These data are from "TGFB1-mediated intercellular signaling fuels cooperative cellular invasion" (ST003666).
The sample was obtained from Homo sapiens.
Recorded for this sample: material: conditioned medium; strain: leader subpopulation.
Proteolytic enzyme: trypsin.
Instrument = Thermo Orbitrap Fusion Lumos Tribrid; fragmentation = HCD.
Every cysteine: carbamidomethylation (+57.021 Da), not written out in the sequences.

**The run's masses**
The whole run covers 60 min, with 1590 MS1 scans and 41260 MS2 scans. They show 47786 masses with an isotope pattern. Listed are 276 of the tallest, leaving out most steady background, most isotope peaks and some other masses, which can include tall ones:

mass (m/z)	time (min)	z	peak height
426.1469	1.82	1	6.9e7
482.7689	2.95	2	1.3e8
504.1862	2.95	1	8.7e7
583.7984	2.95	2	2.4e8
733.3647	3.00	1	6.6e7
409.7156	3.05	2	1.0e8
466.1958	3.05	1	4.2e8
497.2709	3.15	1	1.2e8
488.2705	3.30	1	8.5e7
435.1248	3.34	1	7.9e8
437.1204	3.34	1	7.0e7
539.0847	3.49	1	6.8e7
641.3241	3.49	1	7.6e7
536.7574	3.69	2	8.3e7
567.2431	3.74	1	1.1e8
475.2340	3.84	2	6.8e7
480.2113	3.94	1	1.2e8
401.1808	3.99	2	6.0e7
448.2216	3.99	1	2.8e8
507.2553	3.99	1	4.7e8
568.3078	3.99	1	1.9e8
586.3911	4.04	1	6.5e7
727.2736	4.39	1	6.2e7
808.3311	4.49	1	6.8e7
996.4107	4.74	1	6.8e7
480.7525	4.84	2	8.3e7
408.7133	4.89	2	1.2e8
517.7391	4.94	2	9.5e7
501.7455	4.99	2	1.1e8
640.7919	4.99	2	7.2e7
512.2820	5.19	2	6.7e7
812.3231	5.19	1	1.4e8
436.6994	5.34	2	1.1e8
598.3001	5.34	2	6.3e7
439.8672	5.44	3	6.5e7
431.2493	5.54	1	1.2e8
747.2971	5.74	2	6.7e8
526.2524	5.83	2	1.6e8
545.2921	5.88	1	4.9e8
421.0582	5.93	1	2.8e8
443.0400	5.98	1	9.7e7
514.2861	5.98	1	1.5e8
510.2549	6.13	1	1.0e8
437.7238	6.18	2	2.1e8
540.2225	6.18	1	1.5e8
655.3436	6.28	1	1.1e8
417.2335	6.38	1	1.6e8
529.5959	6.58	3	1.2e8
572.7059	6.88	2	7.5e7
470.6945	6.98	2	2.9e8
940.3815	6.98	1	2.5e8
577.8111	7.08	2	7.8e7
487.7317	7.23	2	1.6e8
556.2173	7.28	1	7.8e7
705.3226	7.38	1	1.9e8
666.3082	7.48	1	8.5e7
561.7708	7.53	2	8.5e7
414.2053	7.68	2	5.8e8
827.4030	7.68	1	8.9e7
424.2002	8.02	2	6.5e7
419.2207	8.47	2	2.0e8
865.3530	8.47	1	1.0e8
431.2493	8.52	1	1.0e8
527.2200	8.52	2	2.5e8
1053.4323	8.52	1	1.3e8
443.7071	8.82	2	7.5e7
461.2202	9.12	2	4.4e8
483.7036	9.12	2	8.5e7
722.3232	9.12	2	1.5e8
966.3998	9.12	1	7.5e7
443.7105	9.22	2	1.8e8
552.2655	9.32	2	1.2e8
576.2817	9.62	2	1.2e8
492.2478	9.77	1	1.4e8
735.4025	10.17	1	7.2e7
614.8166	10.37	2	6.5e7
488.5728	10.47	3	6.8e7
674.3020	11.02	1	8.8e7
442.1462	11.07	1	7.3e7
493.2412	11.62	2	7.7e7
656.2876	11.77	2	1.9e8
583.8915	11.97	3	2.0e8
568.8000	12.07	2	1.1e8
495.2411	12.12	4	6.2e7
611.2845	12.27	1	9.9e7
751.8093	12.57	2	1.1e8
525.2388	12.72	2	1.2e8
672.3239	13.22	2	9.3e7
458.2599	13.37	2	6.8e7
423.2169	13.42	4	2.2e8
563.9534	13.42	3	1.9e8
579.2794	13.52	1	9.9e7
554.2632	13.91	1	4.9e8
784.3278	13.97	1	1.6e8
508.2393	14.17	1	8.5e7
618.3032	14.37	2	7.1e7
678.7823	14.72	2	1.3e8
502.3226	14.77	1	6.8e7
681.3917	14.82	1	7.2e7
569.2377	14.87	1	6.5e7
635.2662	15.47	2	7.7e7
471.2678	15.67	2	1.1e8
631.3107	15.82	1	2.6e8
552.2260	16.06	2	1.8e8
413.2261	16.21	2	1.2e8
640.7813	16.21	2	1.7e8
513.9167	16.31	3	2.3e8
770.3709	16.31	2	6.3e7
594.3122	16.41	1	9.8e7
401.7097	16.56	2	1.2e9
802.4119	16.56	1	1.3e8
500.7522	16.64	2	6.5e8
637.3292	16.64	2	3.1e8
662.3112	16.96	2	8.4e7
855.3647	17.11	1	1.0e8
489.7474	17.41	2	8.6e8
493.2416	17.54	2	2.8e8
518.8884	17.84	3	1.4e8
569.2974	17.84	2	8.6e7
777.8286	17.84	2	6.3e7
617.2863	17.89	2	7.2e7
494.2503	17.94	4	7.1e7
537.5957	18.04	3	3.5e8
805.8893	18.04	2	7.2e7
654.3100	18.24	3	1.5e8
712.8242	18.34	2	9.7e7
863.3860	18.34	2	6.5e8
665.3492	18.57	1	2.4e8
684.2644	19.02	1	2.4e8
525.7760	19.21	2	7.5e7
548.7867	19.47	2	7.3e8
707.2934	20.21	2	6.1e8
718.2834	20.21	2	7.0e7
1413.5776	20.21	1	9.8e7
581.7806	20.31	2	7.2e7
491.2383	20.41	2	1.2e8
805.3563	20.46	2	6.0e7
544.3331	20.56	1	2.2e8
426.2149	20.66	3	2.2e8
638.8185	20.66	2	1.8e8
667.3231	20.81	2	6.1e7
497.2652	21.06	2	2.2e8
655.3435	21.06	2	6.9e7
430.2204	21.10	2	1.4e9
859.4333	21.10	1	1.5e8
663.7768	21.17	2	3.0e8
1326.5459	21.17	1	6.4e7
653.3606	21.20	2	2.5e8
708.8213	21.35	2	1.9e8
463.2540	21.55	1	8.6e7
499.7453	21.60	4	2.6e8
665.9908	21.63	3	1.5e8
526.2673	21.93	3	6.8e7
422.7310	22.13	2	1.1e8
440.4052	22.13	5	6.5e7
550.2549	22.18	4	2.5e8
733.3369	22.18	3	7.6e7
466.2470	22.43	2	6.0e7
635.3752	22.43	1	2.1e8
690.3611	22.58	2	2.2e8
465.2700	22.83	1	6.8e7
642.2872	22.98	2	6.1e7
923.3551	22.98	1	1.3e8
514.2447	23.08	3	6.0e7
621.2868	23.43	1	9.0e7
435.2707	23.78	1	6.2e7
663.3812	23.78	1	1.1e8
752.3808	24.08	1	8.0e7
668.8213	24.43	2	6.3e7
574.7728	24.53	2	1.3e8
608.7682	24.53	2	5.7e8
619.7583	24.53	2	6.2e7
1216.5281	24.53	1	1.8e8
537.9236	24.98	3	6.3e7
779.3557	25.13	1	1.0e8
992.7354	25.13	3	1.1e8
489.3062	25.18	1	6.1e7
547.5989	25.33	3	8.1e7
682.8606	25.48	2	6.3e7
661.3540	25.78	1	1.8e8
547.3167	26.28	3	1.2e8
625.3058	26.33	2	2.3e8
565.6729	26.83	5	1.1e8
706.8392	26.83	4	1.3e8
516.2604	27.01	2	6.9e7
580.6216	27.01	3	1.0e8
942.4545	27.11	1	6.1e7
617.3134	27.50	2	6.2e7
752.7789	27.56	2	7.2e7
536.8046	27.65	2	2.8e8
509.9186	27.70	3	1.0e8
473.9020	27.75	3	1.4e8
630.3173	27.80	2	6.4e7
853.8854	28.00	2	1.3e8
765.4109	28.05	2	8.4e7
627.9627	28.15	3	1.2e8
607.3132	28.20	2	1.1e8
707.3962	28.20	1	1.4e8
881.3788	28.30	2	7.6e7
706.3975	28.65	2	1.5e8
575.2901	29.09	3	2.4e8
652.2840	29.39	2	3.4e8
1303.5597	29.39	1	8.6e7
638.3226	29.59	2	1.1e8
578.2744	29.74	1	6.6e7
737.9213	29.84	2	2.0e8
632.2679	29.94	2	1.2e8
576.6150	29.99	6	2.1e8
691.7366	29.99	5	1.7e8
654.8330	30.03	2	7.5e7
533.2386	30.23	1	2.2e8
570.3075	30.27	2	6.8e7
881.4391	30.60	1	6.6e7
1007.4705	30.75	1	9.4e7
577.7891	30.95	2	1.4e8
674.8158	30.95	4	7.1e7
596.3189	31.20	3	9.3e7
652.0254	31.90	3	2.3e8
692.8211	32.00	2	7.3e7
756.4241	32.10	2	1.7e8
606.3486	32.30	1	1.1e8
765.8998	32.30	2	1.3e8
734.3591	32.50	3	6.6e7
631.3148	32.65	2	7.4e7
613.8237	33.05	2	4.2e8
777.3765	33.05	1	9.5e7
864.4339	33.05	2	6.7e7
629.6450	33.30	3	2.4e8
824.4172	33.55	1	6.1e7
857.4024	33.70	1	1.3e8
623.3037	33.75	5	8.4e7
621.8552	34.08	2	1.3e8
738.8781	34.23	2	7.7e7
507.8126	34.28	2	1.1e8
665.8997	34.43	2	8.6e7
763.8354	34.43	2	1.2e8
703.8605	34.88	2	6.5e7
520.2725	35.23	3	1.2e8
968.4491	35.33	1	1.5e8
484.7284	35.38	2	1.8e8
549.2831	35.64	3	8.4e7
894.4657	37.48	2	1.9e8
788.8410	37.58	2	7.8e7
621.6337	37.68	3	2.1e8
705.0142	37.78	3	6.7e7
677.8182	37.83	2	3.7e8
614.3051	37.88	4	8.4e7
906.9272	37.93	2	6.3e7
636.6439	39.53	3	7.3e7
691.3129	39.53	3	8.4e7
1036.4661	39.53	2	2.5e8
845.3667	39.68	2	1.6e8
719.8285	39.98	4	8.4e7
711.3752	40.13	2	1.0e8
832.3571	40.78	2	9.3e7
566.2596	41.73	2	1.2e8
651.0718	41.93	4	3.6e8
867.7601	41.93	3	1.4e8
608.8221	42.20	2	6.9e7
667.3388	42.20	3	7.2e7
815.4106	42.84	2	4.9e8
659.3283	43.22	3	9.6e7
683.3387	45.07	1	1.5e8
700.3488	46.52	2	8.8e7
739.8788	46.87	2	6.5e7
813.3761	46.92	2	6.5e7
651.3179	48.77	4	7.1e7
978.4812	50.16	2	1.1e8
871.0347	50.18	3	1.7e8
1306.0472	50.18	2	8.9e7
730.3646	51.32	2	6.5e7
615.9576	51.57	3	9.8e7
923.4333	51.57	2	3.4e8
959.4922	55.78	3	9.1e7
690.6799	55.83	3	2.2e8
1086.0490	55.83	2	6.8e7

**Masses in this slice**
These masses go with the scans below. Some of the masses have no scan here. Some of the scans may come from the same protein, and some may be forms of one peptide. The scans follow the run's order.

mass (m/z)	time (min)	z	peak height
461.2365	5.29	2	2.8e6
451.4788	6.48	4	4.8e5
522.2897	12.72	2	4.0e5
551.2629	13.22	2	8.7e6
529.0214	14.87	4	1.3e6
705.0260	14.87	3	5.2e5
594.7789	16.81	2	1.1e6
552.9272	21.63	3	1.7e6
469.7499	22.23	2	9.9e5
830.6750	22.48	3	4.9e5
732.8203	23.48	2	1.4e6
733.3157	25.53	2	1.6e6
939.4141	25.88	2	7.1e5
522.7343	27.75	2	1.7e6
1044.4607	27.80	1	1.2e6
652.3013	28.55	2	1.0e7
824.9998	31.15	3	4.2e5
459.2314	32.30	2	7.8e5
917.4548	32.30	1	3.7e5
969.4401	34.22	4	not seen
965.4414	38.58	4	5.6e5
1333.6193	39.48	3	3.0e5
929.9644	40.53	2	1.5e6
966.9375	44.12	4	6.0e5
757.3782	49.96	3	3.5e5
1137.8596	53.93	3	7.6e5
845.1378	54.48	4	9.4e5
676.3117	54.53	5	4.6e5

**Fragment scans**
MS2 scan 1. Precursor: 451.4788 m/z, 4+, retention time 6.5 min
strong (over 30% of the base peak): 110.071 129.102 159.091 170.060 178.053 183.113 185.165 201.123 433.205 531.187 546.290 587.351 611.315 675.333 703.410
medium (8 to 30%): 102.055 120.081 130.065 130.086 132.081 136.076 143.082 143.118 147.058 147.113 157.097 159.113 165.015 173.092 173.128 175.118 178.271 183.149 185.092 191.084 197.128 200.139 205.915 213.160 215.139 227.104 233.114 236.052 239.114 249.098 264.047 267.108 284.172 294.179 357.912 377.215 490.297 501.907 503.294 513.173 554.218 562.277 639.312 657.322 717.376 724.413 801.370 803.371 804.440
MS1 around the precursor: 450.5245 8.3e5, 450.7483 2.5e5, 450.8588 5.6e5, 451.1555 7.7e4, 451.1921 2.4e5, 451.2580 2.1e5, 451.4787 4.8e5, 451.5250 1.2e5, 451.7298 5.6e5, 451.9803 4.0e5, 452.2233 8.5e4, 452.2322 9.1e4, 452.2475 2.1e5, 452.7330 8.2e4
Proposed sequence: LVSPEHQCQHPLTTR (99%)
Protein: Latent-transforming growth factor beta-binding protein 3 (LTBP3, Q9NS15)
Assignments: y1 = 175.118 | y3 = 377.215 | y4 = 490.297 | y5 = 587.351 | y5^2 = 294.179 | y6 = 724.413 | y10^2 = 639.312 | y12^3 = 501.907 | b2 = 213.160 | y9-NH3^2 = 562.277 | a2 = 185.165 | internal HQCQ = 554.218 | immonium E = 102.055 | immonium H = 110.071

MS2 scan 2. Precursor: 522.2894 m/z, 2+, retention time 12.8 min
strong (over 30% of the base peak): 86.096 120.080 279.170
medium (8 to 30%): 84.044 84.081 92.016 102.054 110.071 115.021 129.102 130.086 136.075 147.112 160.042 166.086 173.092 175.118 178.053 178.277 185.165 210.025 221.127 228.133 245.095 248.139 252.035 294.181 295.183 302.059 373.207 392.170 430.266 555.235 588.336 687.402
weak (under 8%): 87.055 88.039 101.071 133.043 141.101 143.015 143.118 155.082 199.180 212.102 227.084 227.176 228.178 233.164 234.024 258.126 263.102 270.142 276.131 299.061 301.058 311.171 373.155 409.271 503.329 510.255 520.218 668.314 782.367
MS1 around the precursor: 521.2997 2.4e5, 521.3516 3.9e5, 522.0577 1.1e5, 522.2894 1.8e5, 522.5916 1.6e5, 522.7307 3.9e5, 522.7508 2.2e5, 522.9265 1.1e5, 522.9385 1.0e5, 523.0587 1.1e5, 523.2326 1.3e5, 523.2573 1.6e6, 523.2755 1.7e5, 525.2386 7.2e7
Proposed sequence: EGAVVSAPSVK (90%)
Protein: Protein scribble homolog (SCRIB, Q14160)
Assignments: y1 = 147.112 | y4 = 430.266 | y6 = 588.336 | y7 = 687.402 | y1-H2O = 129.102 | y1-NH3 = 130.086 | a1 = 102.054 | immonium E-H2O = 84.044 | immonium K-NH3 = 84.081

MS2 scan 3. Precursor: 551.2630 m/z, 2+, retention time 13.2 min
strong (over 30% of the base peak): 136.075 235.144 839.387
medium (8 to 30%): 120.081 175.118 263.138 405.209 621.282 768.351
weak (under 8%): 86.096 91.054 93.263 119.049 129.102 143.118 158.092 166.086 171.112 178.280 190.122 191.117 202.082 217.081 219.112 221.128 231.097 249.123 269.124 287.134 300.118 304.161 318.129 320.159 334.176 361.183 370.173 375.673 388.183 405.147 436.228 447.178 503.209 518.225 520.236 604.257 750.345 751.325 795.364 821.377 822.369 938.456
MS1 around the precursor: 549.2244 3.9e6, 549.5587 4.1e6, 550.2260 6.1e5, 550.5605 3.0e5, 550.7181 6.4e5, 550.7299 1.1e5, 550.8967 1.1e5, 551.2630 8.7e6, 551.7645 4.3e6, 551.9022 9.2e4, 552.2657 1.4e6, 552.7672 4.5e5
Proposed sequence: YVAFTDTER (99%)
Protein: Heat shock cognate 71 kDa protein (HSPA8, P11142) (or a close relative)
Assignments: y1 = 175.118 | y2 = 304.161 | y3 = 405.209 | y4 = 520.236 | y5 = 621.282 | y6 = 768.351 | y7 = 839.387 | y8 = 938.456 | b2 = 263.138 | b3 = 334.176 | y1-NH3 = 158.092 | y2-NH3 = 287.134 | y3-NH3 = 388.183 | y4-NH3 = 503.209 | y5-NH3 = 604.257 | y6-H2O = 750.345 | y6-NH3 = 751.325 | y6-H2O^2 = 375.673 | y7-H2O = 821.377 | y7-NH3 = 822.369 | a2 = 235.144 | internal VA-CO = 143.118 | internal VA = 171.112 | internal AF-CO = 191.117 | internal TD = 217.081 | internal AF = 219.112 | internal FT-CO = 221.128 | internal TE = 231.097 | internal FT = 249.123 | internal TDT-H2O = 300.118 | internal TDT = 318.129 | internal AFT = 320.159 | immonium F = 120.081 | immonium Y = 136.075

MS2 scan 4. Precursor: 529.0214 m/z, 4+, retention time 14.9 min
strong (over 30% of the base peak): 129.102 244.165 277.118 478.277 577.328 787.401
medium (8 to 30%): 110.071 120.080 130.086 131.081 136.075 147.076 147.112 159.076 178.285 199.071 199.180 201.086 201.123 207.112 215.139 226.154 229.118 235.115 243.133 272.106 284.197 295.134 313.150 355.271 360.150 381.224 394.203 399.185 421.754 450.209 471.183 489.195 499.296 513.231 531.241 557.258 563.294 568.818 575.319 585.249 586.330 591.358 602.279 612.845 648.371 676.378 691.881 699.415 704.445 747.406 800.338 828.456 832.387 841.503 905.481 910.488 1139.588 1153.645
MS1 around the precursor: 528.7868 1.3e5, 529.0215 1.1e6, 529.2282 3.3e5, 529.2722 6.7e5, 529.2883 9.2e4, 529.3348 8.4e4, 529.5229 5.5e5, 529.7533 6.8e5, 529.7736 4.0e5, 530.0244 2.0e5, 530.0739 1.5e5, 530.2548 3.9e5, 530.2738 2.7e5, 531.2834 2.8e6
Proposed sequence: IESSNAESAAPSQHLLPHPK (99%)
Protein: Latent-transforming growth factor beta-binding protein 3 (LTBP3, Q9NS15)
Assignments: y1 = 147.112 | y2 = 244.165 | y3 = 381.224 | y4 = 478.277 | y5 = 591.358 | y6 = 704.445 | y7 = 841.503 | y10 = 1153.645 | y10^2 = 577.328 | y11^2 = 612.845 | y13^2 = 691.881 | b2 = 243.133 | b5 = 531.241 | b6 = 602.279 | y1-H2O = 129.102 | y1-NH3 = 130.086 | y2-H2O = 226.154 | y10-NH3^2 = 568.818 | b4-H2O = 399.185 | b5-H2O = 513.231 | b6-NH3 = 585.249 | b8-H2O = 800.338 | a2 = 215.139 | internal SA-CO = 131.081 | internal SA = 159.076 | internal AE = 201.086 | internal PSQ = 313.150 | internal SSNA = 360.150 | internal PSQH = 450.209 | internal PSQHL = 563.294 | internal PSQHLL = 676.378 | immonium H = 110.071

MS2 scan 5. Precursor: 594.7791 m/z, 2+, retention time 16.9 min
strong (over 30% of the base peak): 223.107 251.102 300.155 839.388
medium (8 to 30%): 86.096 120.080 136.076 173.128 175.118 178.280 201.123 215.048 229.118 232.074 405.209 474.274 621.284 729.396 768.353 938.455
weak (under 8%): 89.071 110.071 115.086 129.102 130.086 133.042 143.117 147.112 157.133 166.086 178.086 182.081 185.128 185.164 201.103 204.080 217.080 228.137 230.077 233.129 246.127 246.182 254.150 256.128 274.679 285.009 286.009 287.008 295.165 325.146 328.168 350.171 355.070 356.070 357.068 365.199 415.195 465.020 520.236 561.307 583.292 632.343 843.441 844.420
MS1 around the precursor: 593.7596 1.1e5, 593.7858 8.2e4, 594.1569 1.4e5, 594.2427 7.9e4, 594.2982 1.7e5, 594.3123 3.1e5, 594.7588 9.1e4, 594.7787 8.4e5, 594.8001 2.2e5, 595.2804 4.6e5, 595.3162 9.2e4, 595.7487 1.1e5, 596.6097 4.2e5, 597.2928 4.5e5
Relative to scan 3, this peptide measures about 87.03 Da heavier. Shared peaks include scan 3's y1, y3, y4, y5, y6, y7 and y8. Moved by the same mass: that scan's b2 to 350.171 (b3 here).
Proposed sequence: SYVAFTDTER (99%)
Protein: Heat shock cognate 71 kDa protein (HSPA8, P11142) (or a close relative)
Assignments: y1 = 175.118 | y3 = 405.209 | y4 = 520.236 | y5 = 621.284 | y6 = 768.353 | y7 = 839.388 | y8 = 938.455 | b2 = 251.102 | b3 = 350.171 | a2 = 223.107 | internal TD = 217.080 | immonium F = 120.080 | immonium Y = 136.076

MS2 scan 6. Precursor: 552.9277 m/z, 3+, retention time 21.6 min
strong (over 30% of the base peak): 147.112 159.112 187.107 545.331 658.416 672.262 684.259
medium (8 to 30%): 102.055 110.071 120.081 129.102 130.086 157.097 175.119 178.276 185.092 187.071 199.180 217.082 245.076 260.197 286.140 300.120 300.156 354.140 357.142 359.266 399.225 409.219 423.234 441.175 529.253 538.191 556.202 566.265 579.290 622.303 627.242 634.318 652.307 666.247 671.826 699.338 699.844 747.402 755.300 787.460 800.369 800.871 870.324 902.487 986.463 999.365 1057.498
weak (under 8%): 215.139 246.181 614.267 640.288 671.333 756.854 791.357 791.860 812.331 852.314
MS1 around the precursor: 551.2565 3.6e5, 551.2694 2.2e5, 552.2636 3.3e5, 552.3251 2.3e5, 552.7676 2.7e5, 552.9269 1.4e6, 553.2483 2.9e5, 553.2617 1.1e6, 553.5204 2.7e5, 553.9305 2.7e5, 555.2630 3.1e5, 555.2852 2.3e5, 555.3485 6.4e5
Proposed sequence: TDHSDAGADELGEVIK (99%)
Protein: Protein SET (SET, Q01105)
Assignments: y1 = 147.112 | y2 = 260.197 | y3 = 359.266 | y5 = 545.331 | y6 = 658.416 | y7 = 787.460 | y8 = 902.487 | b2 = 217.082 | b3 = 354.140 | b4 = 441.175 | b5 = 556.202 | b6 = 627.242 | b7 = 684.259 | b8 = 755.300 | b9 = 870.324 | b10 = 999.365 | y1-H2O = 129.102 | y1-NH3 = 130.086 | b5-H2O = 538.191 | b7-H2O = 666.247 | b9-H2O = 852.314 | internal GEV = 286.140 | internal ELG = 300.156 | internal LGEV = 399.225 | immonium E = 102.055 | immonium H = 110.071

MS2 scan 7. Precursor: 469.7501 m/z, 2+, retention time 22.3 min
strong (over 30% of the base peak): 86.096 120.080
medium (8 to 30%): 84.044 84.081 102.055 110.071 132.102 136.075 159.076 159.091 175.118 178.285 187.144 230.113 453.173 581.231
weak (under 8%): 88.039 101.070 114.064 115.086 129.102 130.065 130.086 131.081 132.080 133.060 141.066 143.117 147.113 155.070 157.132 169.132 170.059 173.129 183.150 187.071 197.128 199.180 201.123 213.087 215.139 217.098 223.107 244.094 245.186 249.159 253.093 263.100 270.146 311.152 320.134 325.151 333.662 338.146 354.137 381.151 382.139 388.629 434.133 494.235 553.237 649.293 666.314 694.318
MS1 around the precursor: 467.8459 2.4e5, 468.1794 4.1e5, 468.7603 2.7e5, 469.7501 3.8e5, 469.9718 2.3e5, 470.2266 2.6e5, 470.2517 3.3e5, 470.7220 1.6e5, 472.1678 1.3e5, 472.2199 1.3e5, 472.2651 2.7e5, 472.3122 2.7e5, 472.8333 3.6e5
Proposed sequence: AEHDQLLL (95%)
Protein: Lamin-B1 (LMNB1, P20700)
Assignments: y1 = 132.102 | y2 = 245.186 | b3 = 338.146 | b4 = 453.173 | b5 = 581.231 | b6 = 694.318 | b3-H2O = 320.134 | a5 = 553.237 | internal HDQ = 381.151 | internal EHD = 382.139 | internal HDQL = 494.235 | immonium E-H2O = 84.044 | immonium L/I = 86.096 | immonium D = 88.039 | immonium Q = 101.070 | immonium E = 102.055 | immonium H = 110.071

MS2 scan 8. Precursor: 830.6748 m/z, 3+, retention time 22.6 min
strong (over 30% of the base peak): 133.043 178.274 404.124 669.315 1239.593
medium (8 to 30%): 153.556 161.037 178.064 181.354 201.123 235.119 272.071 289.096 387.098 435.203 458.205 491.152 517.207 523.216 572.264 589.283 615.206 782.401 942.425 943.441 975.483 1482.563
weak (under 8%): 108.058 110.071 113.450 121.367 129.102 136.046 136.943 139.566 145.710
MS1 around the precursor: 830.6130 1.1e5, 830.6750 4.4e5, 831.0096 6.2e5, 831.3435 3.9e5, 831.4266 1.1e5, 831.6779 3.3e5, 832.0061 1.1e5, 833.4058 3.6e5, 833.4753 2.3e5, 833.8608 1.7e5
Proposed sequence: CQDIDECSQDPSLCLPHGACK (90%)
Protein: Latent-transforming growth factor beta-binding protein 3 (LTBP3, Q9NS15)
Assignments: y4 = 435.203 | y5 = 572.264 | y6 = 669.315 | y7 = 782.401 | y8 = 942.425 | y11 = 1239.593 | b2 = 289.096 | b3 = 404.124 | b4 = 517.207 | y1-H2O = 129.102 | b2-NH3 = 272.071 | b3-NH3 = 387.098 | b5-NH3 = 615.206 | a1 = 133.043 | internal SL = 201.123 | internal PH = 235.119 | internal PSLC = 458.205 | immonium H = 110.071

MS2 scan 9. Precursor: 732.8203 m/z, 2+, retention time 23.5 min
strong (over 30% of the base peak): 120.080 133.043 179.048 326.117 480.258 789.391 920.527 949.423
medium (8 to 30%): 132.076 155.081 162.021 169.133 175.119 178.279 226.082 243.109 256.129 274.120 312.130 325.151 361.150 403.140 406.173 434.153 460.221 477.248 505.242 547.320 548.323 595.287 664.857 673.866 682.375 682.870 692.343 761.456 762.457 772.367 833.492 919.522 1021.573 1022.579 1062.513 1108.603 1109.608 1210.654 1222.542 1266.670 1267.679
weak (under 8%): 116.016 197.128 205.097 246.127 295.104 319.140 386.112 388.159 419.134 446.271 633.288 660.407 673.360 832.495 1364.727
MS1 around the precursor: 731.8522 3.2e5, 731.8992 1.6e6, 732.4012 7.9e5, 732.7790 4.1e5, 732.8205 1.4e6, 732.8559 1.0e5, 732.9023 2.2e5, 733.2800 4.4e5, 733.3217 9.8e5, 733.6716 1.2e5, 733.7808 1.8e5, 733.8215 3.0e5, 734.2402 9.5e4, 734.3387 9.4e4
Proposed sequence: NQCLCPPDFTGR (99%)
Protein: Latent-transforming growth factor beta-binding protein 3 (LTBP3, Q9NS15)
Assignments: y1 = 175.119 | y4 = 480.258 | y5 = 595.287 | y6 = 692.343 | y7 = 789.391 | y8 = 949.423 | y9 = 1062.513 | y10 = 1222.542 | b2 = 243.109 | b3 = 403.140 | y7-NH3 = 772.367 | b2-NH3 = 226.082 | b3-NH3 = 386.112 | internal CLC = 434.153 | immonium F = 120.080 | immonium C(cam) = 133.043
Another precursor seems to contribute: VPGTSTSATLTGLTR, charge 2, m/z 731.40; its peaks: b2 = 197.128 | y4 = 446.271 | y5 = 547.320 | y6 = 660.407 | y7 = 761.456 | y8 = 832.495 | y9 = 919.522

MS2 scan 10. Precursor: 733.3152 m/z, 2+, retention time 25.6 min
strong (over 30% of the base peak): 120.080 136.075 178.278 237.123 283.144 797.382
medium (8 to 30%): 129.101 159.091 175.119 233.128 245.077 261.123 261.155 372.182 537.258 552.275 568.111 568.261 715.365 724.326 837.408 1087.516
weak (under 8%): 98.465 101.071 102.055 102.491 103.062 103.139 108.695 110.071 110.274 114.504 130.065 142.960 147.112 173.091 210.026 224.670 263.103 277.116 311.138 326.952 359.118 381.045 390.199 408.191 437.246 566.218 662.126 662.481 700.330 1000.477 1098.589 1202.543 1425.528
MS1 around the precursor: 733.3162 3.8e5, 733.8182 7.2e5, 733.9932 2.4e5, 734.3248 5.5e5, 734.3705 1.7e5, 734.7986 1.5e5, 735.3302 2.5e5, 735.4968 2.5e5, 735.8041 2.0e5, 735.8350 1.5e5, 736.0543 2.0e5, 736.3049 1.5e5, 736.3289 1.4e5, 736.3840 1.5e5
Proposed sequence: YFDENPYFENK (95%)
Protein: Protein SET (SET, Q01105) (or a close relative)
Assignments: y1 = 147.112 | y2 = 261.155 | y3 = 390.199 | y5 = 700.330 | y6 = 797.382 | b2 = 311.138 | y1-H2O = 129.101 | a2 = 283.144 | internal PY-CO = 233.128 | internal DE = 245.077 | internal PY = 261.123 | internal FD = 263.103 | internal FE = 277.116 | internal DEN = 359.118 | internal PYF = 408.191 | immonium E = 102.055 | immonium F = 120.080 | immonium Y = 136.075

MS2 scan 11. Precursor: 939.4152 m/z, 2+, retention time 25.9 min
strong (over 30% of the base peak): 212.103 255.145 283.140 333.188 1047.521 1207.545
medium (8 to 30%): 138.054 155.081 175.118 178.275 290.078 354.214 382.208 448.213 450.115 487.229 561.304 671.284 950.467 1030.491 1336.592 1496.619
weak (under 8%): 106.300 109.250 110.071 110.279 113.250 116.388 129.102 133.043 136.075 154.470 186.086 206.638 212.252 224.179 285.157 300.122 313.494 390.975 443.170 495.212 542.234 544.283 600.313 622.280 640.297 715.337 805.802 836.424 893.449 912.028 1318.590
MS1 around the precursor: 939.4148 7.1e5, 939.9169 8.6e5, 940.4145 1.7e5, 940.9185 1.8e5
Proposed sequence: PGGAVCECPGGFQLDASR (99%)
Protein: Latent-transforming growth factor beta-binding protein 3 (LTBP3, Q9NS15)
Assignments: y1 = 175.118 | y3 = 333.188 | y4 = 448.213 | y5 = 561.304 | y7 = 836.424 | y8 = 893.449 | y9 = 950.467 | y10 = 1047.521 | y11 = 1207.545 | y12 = 1336.592 | y13 = 1496.619 | b2 = 155.081 | b3 = 212.103 | b4 = 283.140 | b5 = 382.208 | b6 = 542.234 | b7 = 671.284 | y10-NH3 = 1030.491 | y12-H2O = 1318.590 | a4 = 255.145 | a5 = 354.214 | internal GGA = 186.086 | internal GGAV = 285.157 | internal CE = 290.078 | internal PGGFQ = 487.229 | internal PGGFQL = 600.313 | immonium C(cam) = 133.043

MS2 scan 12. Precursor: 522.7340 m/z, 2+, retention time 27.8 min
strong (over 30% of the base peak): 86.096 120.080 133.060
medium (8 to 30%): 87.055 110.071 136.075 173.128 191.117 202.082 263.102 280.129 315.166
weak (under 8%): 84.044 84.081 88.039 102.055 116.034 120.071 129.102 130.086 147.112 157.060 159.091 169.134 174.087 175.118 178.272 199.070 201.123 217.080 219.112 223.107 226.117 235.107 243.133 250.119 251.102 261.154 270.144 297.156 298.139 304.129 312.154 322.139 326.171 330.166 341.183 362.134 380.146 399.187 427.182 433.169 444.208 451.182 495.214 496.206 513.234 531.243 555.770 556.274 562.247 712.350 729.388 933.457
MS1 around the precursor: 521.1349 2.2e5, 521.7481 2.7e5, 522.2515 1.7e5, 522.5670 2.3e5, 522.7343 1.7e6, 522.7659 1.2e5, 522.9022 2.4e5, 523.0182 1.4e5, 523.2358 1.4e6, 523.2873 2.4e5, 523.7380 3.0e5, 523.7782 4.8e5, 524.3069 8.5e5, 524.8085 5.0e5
Proposed sequence: NSLESYAFN (99%)
Protein: Heat shock cognate 71 kDa protein (HSPA8, P11142)
Assignments: y1 = 133.060 | y2 = 280.129 | b2 = 202.082 | b3 = 315.166 | b4 = 444.208 | b5 = 531.243 | y1-NH3 = 116.034 | y2-NH3 = 263.102 | b3-H2O = 297.156 | b3-NH3 = 298.139 | b4-NH3 = 427.182 | b5-H2O = 513.234 | a1 = 87.055 | a2 = 174.087 | internal SL-CO = 173.128 | internal AF-CO = 191.117 | internal ES-H2O = 199.070 | internal SL = 201.123 | internal ES = 217.080 | internal AF = 219.112 | internal SY-CO = 223.107 | internal YA = 235.107 | internal LE = 243.133 | internal SY = 251.102 | internal SYA-H2O = 304.129 | internal SLE-H2O = 312.154 | internal SYA = 322.139 | internal SLE = 330.166 | internal ESY-H2O = 362.134 | internal ESY = 380.146 | internal ESYA = 451.182 | immonium E-H2O = 84.044 | immonium L/I = 86.096 | immonium E = 102.055 | immonium F = 120.080 | immonium Y = 136.075

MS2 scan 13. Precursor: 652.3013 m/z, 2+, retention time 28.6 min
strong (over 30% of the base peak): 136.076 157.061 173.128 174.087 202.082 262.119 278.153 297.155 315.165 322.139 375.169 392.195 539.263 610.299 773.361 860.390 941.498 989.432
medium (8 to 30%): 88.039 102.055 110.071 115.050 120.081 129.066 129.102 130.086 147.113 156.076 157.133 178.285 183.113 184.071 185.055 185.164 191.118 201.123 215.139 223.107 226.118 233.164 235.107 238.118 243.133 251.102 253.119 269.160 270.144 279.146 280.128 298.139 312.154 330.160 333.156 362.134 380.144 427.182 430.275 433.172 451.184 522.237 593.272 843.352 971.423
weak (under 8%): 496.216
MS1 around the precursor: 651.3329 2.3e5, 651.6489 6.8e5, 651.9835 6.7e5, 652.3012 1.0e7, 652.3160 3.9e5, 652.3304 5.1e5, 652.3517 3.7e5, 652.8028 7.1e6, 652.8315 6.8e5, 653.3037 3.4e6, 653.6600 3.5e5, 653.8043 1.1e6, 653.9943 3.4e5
Compared with scan 12, the neutral mass is about 259.13 Da heavier. Recurring here: scan 12's b2 and b3. Shifted by that mass: scan 12's y1 to 392.195 (y3 here), y2 to 539.263 (y4 here).
Proposed sequence: NSLESYAFNMK (99%)
Protein: Heat shock cognate 71 kDa protein (HSPA8, P11142)
Assignments: y1 = 147.113 | y2 = 278.153 | y3 = 392.195 | y4 = 539.263 | y5 = 610.299 | y6 = 773.361 | y7 = 860.390 | y8 = 989.432 | b2 = 202.082 | b3 = 315.165 | y1-H2O = 129.102 | y1-NH3 = 130.086 | y3-NH3 = 375.169 | y4-NH3 = 522.237 | y5-NH3 = 593.272 | y8-H2O = 971.423 | b2-H2O = 184.071 | b2-NH3 = 185.055 | b3-H2O = 297.155 | b3-NH3 = 298.139 | b4-NH3 = 427.182 | a2 = 174.087 | internal SL-CO = 173.128 | internal SL-H2O = 183.113 | internal SL = 201.123 | internal LE-CO = 215.139 | internal SY-CO = 223.107 | internal YA = 235.107 | internal LE = 243.133 | internal SY = 251.102 | internal FN = 262.119 | internal SYA = 322.139 | internal AFN = 333.156 | internal ESY-H2O = 362.134 | internal ESY = 380.144 | internal ESYA = 451.184 | internal YAFN = 496.216 | immonium E = 102.055 | immonium F = 120.081 | immonium Y = 136.076

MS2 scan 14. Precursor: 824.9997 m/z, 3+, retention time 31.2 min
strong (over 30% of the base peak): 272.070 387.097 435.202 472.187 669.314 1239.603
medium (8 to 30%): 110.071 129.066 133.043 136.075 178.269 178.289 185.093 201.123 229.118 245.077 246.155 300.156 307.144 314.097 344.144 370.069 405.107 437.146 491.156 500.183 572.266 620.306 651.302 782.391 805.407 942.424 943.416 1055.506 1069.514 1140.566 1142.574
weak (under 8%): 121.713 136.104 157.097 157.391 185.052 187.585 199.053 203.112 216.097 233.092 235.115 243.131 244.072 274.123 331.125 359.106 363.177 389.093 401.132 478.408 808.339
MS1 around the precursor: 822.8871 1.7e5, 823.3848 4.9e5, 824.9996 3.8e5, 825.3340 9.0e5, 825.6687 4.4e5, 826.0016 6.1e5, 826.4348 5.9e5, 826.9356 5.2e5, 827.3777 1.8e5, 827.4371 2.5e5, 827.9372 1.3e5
Against scan 8, the neutral mass is about 17.03 Da lighter. The peaks in common include scan 8's y4, y5, y6, y7, y8 and y11. Moved by the same mass: that scan's b2 to 272.070, b3 to 387.097, b4 to 500.183.
Proposed sequence: CQ(-nh3)DIDECSQDPSLCLPHGACK (75%)
Protein: Latent-transforming growth factor beta-binding protein 3 (LTBP3, Q9NS15), if the peptide is right
Assignments: y2 = 307.144 | y4 = 435.202 | y5 = 572.266 | y6 = 669.314 | y7 = 782.391 | y8 = 942.424 | y9 = 1055.506 | y11 = 1239.603 | y11^2 = 620.306 | b2 = 272.070 | b3 = 387.097 | b4 = 500.183 | b3-NH3 = 370.069 | a1 = 133.043 | a2 = 244.072 | a3 = 359.106 | a4 = 472.187 | internal GA = 129.066 | internal PS-CO = 157.097 | internal PS = 185.093 | internal SL = 201.123 | internal SQ = 216.097 | internal DI = 229.118 | internal DE = 245.077 | internal LC = 274.123 | internal SQD = 331.125 | internal DID = 344.144 | internal PHGA = 363.177 | internal DEC = 405.107 | internal CSQD = 491.156 | immonium H = 110.071

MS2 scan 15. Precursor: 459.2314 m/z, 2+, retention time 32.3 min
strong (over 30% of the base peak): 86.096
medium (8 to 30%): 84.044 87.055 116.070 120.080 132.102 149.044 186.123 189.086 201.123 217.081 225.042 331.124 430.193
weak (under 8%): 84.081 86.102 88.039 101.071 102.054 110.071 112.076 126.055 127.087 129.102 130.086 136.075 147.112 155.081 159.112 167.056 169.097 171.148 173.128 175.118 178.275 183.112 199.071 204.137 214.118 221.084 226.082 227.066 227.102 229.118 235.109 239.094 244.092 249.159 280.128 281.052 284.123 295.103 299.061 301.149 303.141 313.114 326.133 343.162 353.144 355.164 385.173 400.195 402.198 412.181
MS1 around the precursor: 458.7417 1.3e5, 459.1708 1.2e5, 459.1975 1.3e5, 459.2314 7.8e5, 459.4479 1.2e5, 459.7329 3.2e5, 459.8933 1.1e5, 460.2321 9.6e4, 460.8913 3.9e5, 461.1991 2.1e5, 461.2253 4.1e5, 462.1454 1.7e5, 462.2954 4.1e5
Proposed sequence: SENVQDLL (90%)
Protein: Heat shock cognate 71 kDa protein (HSPA8, P11142) (or a close relative)
Assignments: y1 = 132.102 | b2 = 217.081 | b3 = 331.124 | b4 = 430.193 | b2-H2O = 199.071 | b3-H2O = 313.114 | b4-H2O = 412.181 | a2 = 189.086 | a4 = 402.198 | internal NV-CO = 186.123 | internal DL-CO = 201.123 | internal NV = 214.118 | internal EN-H2O = 226.082 | internal DL = 229.118 | internal EN = 244.092 | internal ENV = 343.162 | immonium E-H2O = 84.044 | immonium L/I = 86.096 | immonium N = 87.055 | immonium D = 88.039 | immonium Q = 101.071 | immonium E = 102.054

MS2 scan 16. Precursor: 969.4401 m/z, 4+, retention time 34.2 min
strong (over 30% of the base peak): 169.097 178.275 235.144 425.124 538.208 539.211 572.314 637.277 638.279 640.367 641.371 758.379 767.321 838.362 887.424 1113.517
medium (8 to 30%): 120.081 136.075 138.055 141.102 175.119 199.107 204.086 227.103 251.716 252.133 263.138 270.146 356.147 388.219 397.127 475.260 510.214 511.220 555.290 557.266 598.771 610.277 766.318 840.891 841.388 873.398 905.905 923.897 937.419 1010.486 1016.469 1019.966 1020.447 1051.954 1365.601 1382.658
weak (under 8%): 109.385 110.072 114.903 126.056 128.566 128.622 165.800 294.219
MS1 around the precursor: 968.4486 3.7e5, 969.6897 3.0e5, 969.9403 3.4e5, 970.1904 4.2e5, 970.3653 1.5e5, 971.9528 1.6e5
Proposed sequence: YVEPPEM(ox)IGPM(ox)RPEQFSDEVEPATPEEGEPATQR (90%)
Protein: G antigen 13 (GAGE13, Q4V321) (or a close relative)
Assignments: y1 = 175.119 | y4 = 475.260 | y5 = 572.314 | y7 = 758.379 | y8 = 887.424 | y9 = 1016.469 | y10 = 1113.517 | y10^2 = 557.266 | y13 = 1382.658 | b2 = 263.138 | y5-NH3 = 555.290 | y11-H2O^2 = 598.771 | a2 = 235.144 | internal PAT-H2O = 252.133 | internal PAT = 270.146 | internal PEE = 356.147 | immonium F = 120.081 | immonium Y = 136.075

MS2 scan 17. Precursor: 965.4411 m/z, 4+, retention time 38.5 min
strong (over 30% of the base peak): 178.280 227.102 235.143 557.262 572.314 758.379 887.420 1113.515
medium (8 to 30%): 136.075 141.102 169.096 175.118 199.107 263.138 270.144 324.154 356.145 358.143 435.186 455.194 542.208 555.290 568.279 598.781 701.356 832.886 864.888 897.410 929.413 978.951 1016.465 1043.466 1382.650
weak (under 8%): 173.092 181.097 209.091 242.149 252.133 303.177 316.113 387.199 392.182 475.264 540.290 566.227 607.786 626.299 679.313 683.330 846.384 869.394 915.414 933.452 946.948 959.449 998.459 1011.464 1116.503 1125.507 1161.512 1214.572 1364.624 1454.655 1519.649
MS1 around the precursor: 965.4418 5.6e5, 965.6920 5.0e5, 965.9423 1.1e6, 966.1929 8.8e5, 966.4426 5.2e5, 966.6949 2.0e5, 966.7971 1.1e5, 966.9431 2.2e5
Against scan 16, this peptide measures about 16.00 Da lighter. Shared peaks include that scan's b2, y1, y4, y5, y7, y8, y10^2 and y13.
Proposed sequence: YVEPPEMIGPM(ox)RPEQFSDEVEPATPEEGEPATQR (65%); else YVEPPEM(ox)IGPMRPEQFSDEVEPATPEEGEPATQR (25%)
Protein: G antigen 13 (GAGE13, Q4V321) (or a close relative)
Assignments for the first candidate: y1 = 175.118 | y2 = 303.177 | y4 = 475.264 | y5 = 572.314 | y6 = 701.356 | y7 = 758.379 | y8 = 887.420 | y10^2 = 557.262 | y11 = 1214.572 | y11^2 = 607.786 | y13 = 1382.650 | b2 = 263.138 | b3 = 392.182 | b8 = 959.449 | b9 = 1016.465 | b10 = 1113.515 | y3-NH3 = 387.199 | y5-NH3 = 555.290 | y11-H2O^2 = 598.781 | b5-H2O = 568.279 | b9-H2O = 998.459 | a2 = 235.143 | internal PA-CO = 141.102 | internal PA = 169.096 | internal AT = 173.092 | internal TP-H2O = 181.097 | internal TP = 199.107 | internal EP-H2O = 209.091 | internal EP = 227.102 | internal PAT-H2O = 252.133 | internal PAT = 270.144 | internal EEG = 316.113 | internal EPP = 324.154 | internal PEE = 356.145 | internal PEM = 358.143 | internal PPEM = 455.194 | internal PEEGE = 542.208 | immonium Y = 136.075

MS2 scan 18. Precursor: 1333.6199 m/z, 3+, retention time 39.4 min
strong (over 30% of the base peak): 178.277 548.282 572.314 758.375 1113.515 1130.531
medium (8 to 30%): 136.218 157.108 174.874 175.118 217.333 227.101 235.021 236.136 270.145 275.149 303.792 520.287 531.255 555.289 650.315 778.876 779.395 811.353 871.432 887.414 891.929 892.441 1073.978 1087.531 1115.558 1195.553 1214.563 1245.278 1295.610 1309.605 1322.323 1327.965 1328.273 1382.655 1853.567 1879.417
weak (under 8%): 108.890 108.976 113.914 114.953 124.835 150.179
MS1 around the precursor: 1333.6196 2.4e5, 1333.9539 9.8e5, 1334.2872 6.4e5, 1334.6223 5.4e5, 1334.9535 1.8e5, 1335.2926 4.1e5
Compared with scan 16, the neutral mass is about 124.11 Da heavier. Recurring here: scan 16's y1, y5, y7, y8, y10 and y13.
Proposed sequence: RYVEPPEMIGPMRPEQFSDEVEPATPEEGEPATQR (90%)
Protein: G antigen 13 (GAGE13, Q4V321) (or a close relative)
Assignments: y1 = 175.118 | y5 = 572.314 | y7 = 758.375 | y8 = 887.414 | y10 = 1113.515 | y11 = 1214.563 | y13 = 1382.655 | b4 = 548.282 | b7 = 871.432 | b9 = 1115.558 | b13^2 = 778.876 | b15^2 = 891.929 | b19^2 = 1130.531 | y1-H2O = 157.108 | y5-NH3 = 555.289 | b4-NH3 = 531.255 | a4 = 520.287 | p-NH3^3 = 1327.965 | internal EP = 227.101 | internal PAT = 270.145

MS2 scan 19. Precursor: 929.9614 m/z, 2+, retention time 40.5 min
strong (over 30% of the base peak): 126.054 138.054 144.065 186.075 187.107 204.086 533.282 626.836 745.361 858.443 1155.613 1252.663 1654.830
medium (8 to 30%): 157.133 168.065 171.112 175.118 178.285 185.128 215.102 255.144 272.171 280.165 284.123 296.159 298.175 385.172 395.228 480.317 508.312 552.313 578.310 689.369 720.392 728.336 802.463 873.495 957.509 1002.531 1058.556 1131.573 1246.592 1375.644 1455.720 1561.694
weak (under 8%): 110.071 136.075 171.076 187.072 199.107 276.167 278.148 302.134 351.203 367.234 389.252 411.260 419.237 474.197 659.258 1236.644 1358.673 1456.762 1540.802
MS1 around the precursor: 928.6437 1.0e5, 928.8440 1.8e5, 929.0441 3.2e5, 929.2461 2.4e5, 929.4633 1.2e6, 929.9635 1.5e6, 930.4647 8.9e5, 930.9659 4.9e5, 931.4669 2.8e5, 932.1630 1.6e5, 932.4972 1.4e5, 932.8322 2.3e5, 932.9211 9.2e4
Proposed sequence: ALLGEEDEEALHYLTR (99%)
Protein: Protein SET (SET, Q01105)
Assignments: y1 = 175.118 | y2 = 276.167 | y3 = 389.252 | y4 = 552.313 | y5 = 689.369 | y6 = 802.463 | y7 = 873.495 | y8 = 1002.531 | y9 = 1131.573 | y10 = 1246.592 | y11 = 1375.644 | y13 = 1561.694 | b2 = 185.128 | b7 = 728.336 | a2 = 157.133 | immonium H = 110.071 | immonium Y = 136.075

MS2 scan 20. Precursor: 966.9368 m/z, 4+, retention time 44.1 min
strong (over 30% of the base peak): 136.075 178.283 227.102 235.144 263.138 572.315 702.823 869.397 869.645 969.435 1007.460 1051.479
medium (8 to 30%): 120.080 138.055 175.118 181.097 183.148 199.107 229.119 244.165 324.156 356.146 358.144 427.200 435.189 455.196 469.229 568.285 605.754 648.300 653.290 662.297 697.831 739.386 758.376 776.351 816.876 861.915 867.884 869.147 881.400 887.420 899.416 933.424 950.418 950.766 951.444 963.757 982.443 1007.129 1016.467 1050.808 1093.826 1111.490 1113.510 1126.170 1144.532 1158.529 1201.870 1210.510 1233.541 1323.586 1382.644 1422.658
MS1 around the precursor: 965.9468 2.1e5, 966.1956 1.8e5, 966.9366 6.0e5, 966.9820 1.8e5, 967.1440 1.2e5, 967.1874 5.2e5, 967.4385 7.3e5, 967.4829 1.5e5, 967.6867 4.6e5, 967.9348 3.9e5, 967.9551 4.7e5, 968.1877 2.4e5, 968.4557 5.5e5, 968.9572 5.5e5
Compared with scan 16, this peptide measures about 10.01 Da lighter. Shared peaks include scan 16's b2, y1, y5, y7, y8 and y13.
Proposed sequence: YVEPPEMIGPMRPEQFSDEVEPATPEEGEPATQR, carrying a sodium ion in place of a proton (+21.982 Da) at an undetermined site (90%)
Protein: G antigen 13 (GAGE13, Q4V321) (or a close relative)
Assignments: y1 = 175.118 | y5 = 572.315 | y7 = 758.376 | y8 = 887.420 | y13 = 1382.644 | y15^2 = 816.876 | y16^2 = 881.400 | y18^2 = 982.443 | y25^3 = 950.418 | y26^3 = 969.435 | y27^3 = 1007.129 | y28^3 = 1050.808 | y29^3 = 1093.826 | y30^3 = 1126.170 | y31^3 = 1158.529 | y31^4 = 869.147 | b2 = 263.138 | b9 = 1016.467 | b10 = 1113.510 | b16^2 = 951.444 | y8-H2O = 869.397 | y20-NH3^2 = 1111.490 | b5-H2O = 568.285 | b21-NH3^2 = 1233.541 | a2 = 235.144 | internal TP-H2O = 181.097 | internal TP = 199.107 | internal EP = 227.102 | internal VE = 229.119 | internal EPP = 324.156 | internal PEE = 356.146 | internal PEM = 358.144 | internal PPEM = 455.196 | immonium F = 120.080 | immonium Y = 136.075 | y27^3 13C = 1007.460

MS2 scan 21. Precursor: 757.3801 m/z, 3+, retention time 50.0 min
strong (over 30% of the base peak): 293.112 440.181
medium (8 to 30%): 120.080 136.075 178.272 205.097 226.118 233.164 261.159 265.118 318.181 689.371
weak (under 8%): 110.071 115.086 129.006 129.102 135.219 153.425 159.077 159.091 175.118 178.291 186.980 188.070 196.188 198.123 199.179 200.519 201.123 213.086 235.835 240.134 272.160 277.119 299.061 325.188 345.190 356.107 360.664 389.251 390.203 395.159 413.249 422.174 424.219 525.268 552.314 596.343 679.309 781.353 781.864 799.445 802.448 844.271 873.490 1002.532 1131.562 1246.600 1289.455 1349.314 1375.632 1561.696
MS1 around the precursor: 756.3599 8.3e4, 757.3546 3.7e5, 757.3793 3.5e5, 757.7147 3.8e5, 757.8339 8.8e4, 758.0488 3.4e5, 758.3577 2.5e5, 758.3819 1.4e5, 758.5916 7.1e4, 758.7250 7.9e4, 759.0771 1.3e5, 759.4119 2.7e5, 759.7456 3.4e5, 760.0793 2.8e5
Against scan 19, the neutral mass is about 411.21 Da heavier. Shared peaks include that scan's y5, y6, y7, y8, y9, y10, y11 and y13. Shifted by that mass: scan 19's b2 to 596.343 (b6 here).
Proposed sequence: PQVSALLGEEDEEALHYLTR (99%)
Protein: Protein SET (SET, Q01105)
Assignments: y1 = 175.118 | y3 = 389.251 | y4 = 552.314 | y5 = 689.371 | y5^2 = 345.190 | y6 = 802.448 | y7 = 873.490 | y8 = 1002.532 | y9 = 1131.562 | y10 = 1246.600 | y11 = 1375.632 | y13 = 1561.696 | y13^2 = 781.353 | b2 = 226.118 | b3 = 325.188 | b6 = 596.343 | y11-H2O^2 = 679.309 | a2 = 198.123 | internal SAL = 272.160 | immonium H = 110.071 | immonium Y = 136.075

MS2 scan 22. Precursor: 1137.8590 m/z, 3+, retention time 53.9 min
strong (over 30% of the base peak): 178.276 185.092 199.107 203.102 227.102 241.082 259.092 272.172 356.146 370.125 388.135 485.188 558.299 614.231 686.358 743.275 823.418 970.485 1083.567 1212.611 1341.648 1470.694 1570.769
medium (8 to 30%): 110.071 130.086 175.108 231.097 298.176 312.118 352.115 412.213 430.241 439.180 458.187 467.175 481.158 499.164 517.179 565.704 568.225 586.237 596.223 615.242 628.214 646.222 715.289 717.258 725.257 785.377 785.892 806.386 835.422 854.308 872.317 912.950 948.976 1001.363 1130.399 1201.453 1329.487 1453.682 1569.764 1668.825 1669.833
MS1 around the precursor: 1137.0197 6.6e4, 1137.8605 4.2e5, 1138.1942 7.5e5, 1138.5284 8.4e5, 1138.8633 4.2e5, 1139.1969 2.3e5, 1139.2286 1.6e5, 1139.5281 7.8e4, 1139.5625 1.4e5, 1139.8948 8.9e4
Proposed sequence: TTIPEEEEEEEEAAGVVVEEELFHQQGTPR (90%)
Protein: Lamin-B1 (LMNB1, P20700)
Assignments: y2 = 272.172 | y4 = 430.241 | y5 = 558.299 | y6 = 686.358 | y7 = 823.418 | y7^2 = 412.213 | y8 = 970.485 | y9 = 1083.567 | y10 = 1212.611 | y11 = 1341.648 | y12 = 1470.694 | y13 = 1569.764 | y14 = 1668.825 | b2 = 203.102 | y7-NH3 = 806.386 | y12-NH3 = 1453.682 | b2-H2O = 185.092 | b3-H2O = 298.176 | a2 = 175.108 | internal PEE = 356.146 | internal EEE-H2O = 370.125 | internal EEE = 388.135 | internal PEEE = 485.188 | internal EEEE = 517.179 | internal PEEEE = 614.231 | internal PEEEEE = 743.275 | immonium H = 110.071 | y13 13C = 1570.769 | y14 13C = 1669.833

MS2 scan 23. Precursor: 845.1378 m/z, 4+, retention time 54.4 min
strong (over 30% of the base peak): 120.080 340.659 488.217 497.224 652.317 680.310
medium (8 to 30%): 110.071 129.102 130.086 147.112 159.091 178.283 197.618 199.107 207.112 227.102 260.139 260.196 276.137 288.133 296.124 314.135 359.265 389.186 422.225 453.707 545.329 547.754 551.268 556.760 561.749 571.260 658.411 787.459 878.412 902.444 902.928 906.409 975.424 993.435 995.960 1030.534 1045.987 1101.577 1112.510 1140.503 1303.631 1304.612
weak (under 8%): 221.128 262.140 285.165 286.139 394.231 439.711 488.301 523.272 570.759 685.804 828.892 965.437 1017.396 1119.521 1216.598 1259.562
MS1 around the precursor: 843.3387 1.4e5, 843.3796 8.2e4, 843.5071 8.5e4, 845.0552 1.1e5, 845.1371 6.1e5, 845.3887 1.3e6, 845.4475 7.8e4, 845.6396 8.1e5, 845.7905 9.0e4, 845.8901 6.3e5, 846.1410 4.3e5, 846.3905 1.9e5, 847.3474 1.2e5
Against scan 6, this peptide measures about 1720.76 Da heavier. The peaks in common include scan 6's y1, y2, y3, y5, y6 and y7.
Proposed sequence: RQHEEPESFFTWFTDHSDAGADELGEVIK (99%)
Protein: Protein SET (SET, Q01105)
Assignments: y1 = 147.112 | y2 = 260.196 | y3 = 359.265 | y4 = 488.301 | y5 = 545.329 | y6 = 658.411 | y7 = 787.459 | y7^2 = 394.231 | y10 = 1030.534 | y11 = 1101.577 | y12 = 1216.598 | y13 = 1303.631 | y13^2 = 652.317 | y16^2 = 828.892 | y19^2 = 1045.987 | y20^2 = 1119.521 | b2 = 285.165 | b3 = 422.225 | b4 = 551.268 | b4^2 = 276.137 | b5 = 680.310 | b5^2 = 340.659 | b6^2 = 389.186 | b7 = 906.409 | b7^2 = 453.707 | b8 = 993.435 | b8^2 = 497.224 | b9 = 1140.503 | b9^2 = 570.759 | y1-H2O = 129.102 | y1-NH3 = 130.086 | b8-H2O = 975.424 | b8-H2O^2 = 488.217 | b9-H2O^2 = 561.749 | b11-H2O^2 = 685.804 | a4 = 523.272 | a7 = 878.412 | a8 = 965.437 | a9 = 1112.510 | internal EP-CO = 199.107 | internal EP = 227.102 | internal TW-CO = 260.139 | internal GEV = 286.139 | internal TW = 288.133 | internal PES-H2O = 296.124 | internal PES = 314.135 | immonium H = 110.071 | immonium F = 120.080 | immonium W = 159.091 | b9^2 13C = 571.260

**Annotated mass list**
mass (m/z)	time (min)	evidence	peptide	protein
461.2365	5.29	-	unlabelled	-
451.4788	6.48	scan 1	LVSPEHQCQHPLTTR	LTBP3
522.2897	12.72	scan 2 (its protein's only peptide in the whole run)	EGAVVSAPSVK	SCRIB (rests on one peptide)
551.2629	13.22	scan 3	YVAFTDTER	HSPA8 (or a close relative)
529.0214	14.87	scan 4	IESSNAESAAPSQHLLPHPK	LTBP3
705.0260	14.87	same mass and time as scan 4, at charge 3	IESSNAESAAPSQHLLPHPK	LTBP3
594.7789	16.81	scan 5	SYVAFTDTER	HSPA8 (or a close relative)
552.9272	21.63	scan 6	TDHSDAGADELGEVIK	SET
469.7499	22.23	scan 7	AEHDQLLL	LMNB1
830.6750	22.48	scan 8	CQDIDECSQDPSLCLPHGACK	LTBP3
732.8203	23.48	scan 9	NQCLCPPDFTGR	LTBP3
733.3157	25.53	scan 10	YFDENPYFENK	SET (or a close relative)
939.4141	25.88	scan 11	PGGAVCECPGGFQLDASR	LTBP3
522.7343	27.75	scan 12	NSLESYAFN	HSPA8
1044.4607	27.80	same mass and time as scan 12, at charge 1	NSLESYAFN	HSPA8
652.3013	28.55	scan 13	NSLESYAFNMK	HSPA8
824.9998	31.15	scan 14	CQ(-nh3)DIDECSQDPSLCLPHGACK (uncertain)	LTBP3, if the peptide is right
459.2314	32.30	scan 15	SENVQDLL	HSPA8 (or a close relative)
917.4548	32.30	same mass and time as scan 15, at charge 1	SENVQDLL	HSPA8 (or a close relative)
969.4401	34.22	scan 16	YVEPPEM(ox)IGPM(ox)RPEQFSDEVEPATPEEGEPATQR	GAGE13 (or a close relative)
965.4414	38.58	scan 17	YVEPPEMIGPM(ox)RPEQFSDEVEPATPEEGEPATQR (site uncertain)	GAGE13 (or a close relative)
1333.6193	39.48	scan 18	RYVEPPEMIGPMRPEQFSDEVEPATPEEGEPATQR	GAGE13 (or a close relative)
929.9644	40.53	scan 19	ALLGEEDEEALHYLTR	SET
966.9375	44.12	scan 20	YVEPPEMIGPMRPEQFSDEVEPATPEEGEPATQR with a sodium ion in place of a proton (+21.982 Da); the site is not settled	GAGE13 (or a close relative)
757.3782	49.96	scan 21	PQVSALLGEEDEEALHYLTR	SET
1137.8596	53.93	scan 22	TTIPEEEEEEEEAAGVVVEEELFHQQGTPR	LMNB1
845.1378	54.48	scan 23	RQHEEPESFFTWFTDHSDAGADELGEVIK	SET
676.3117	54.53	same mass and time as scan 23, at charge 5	RQHEEPESFFTWFTDHSDAGADELGEVIK	SET

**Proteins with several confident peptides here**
- Scans 1, 4, 8, 9 and 11: 5 peptides of Latent-transforming growth factor beta-binding protein 3 (LTBP3, Q9NS15). These scans cover residues 127-138, 245-264, 408-422, 864-884 and 1232-1249 of its 1303 residues. Scan 14 may belong here too.
- Scans 3, 5, 12, 13 and 15: 5 peptides of Heat shock cognate 71 kDa protein (HSPA8, P11142). These scans cover residues 40-49, 385-392 and 540-550 of its 646 residues. 3 of the peptides could also come from a close relative.
- Scans 6, 10, 19, 21 and 23: 5 peptides of Protein SET (SET, Q01105). These scans cover residues 103-122, 140-150 and 194-222 of its 290 residues. 1 of the peptides could also come from a close relative.
- Scans 7 and 22: 2 peptides of Lamin-B1 (LMNB1, P20700). These scans cover residues 112-119 and 548-577 of its 586 residues.
- Scans 16, 17, 18 and 20: 2 peptides of G antigen 13 (GAGE13, Q4V321). These scans cover residues 16-50 of its 117 residues. Each could also come from a close relative.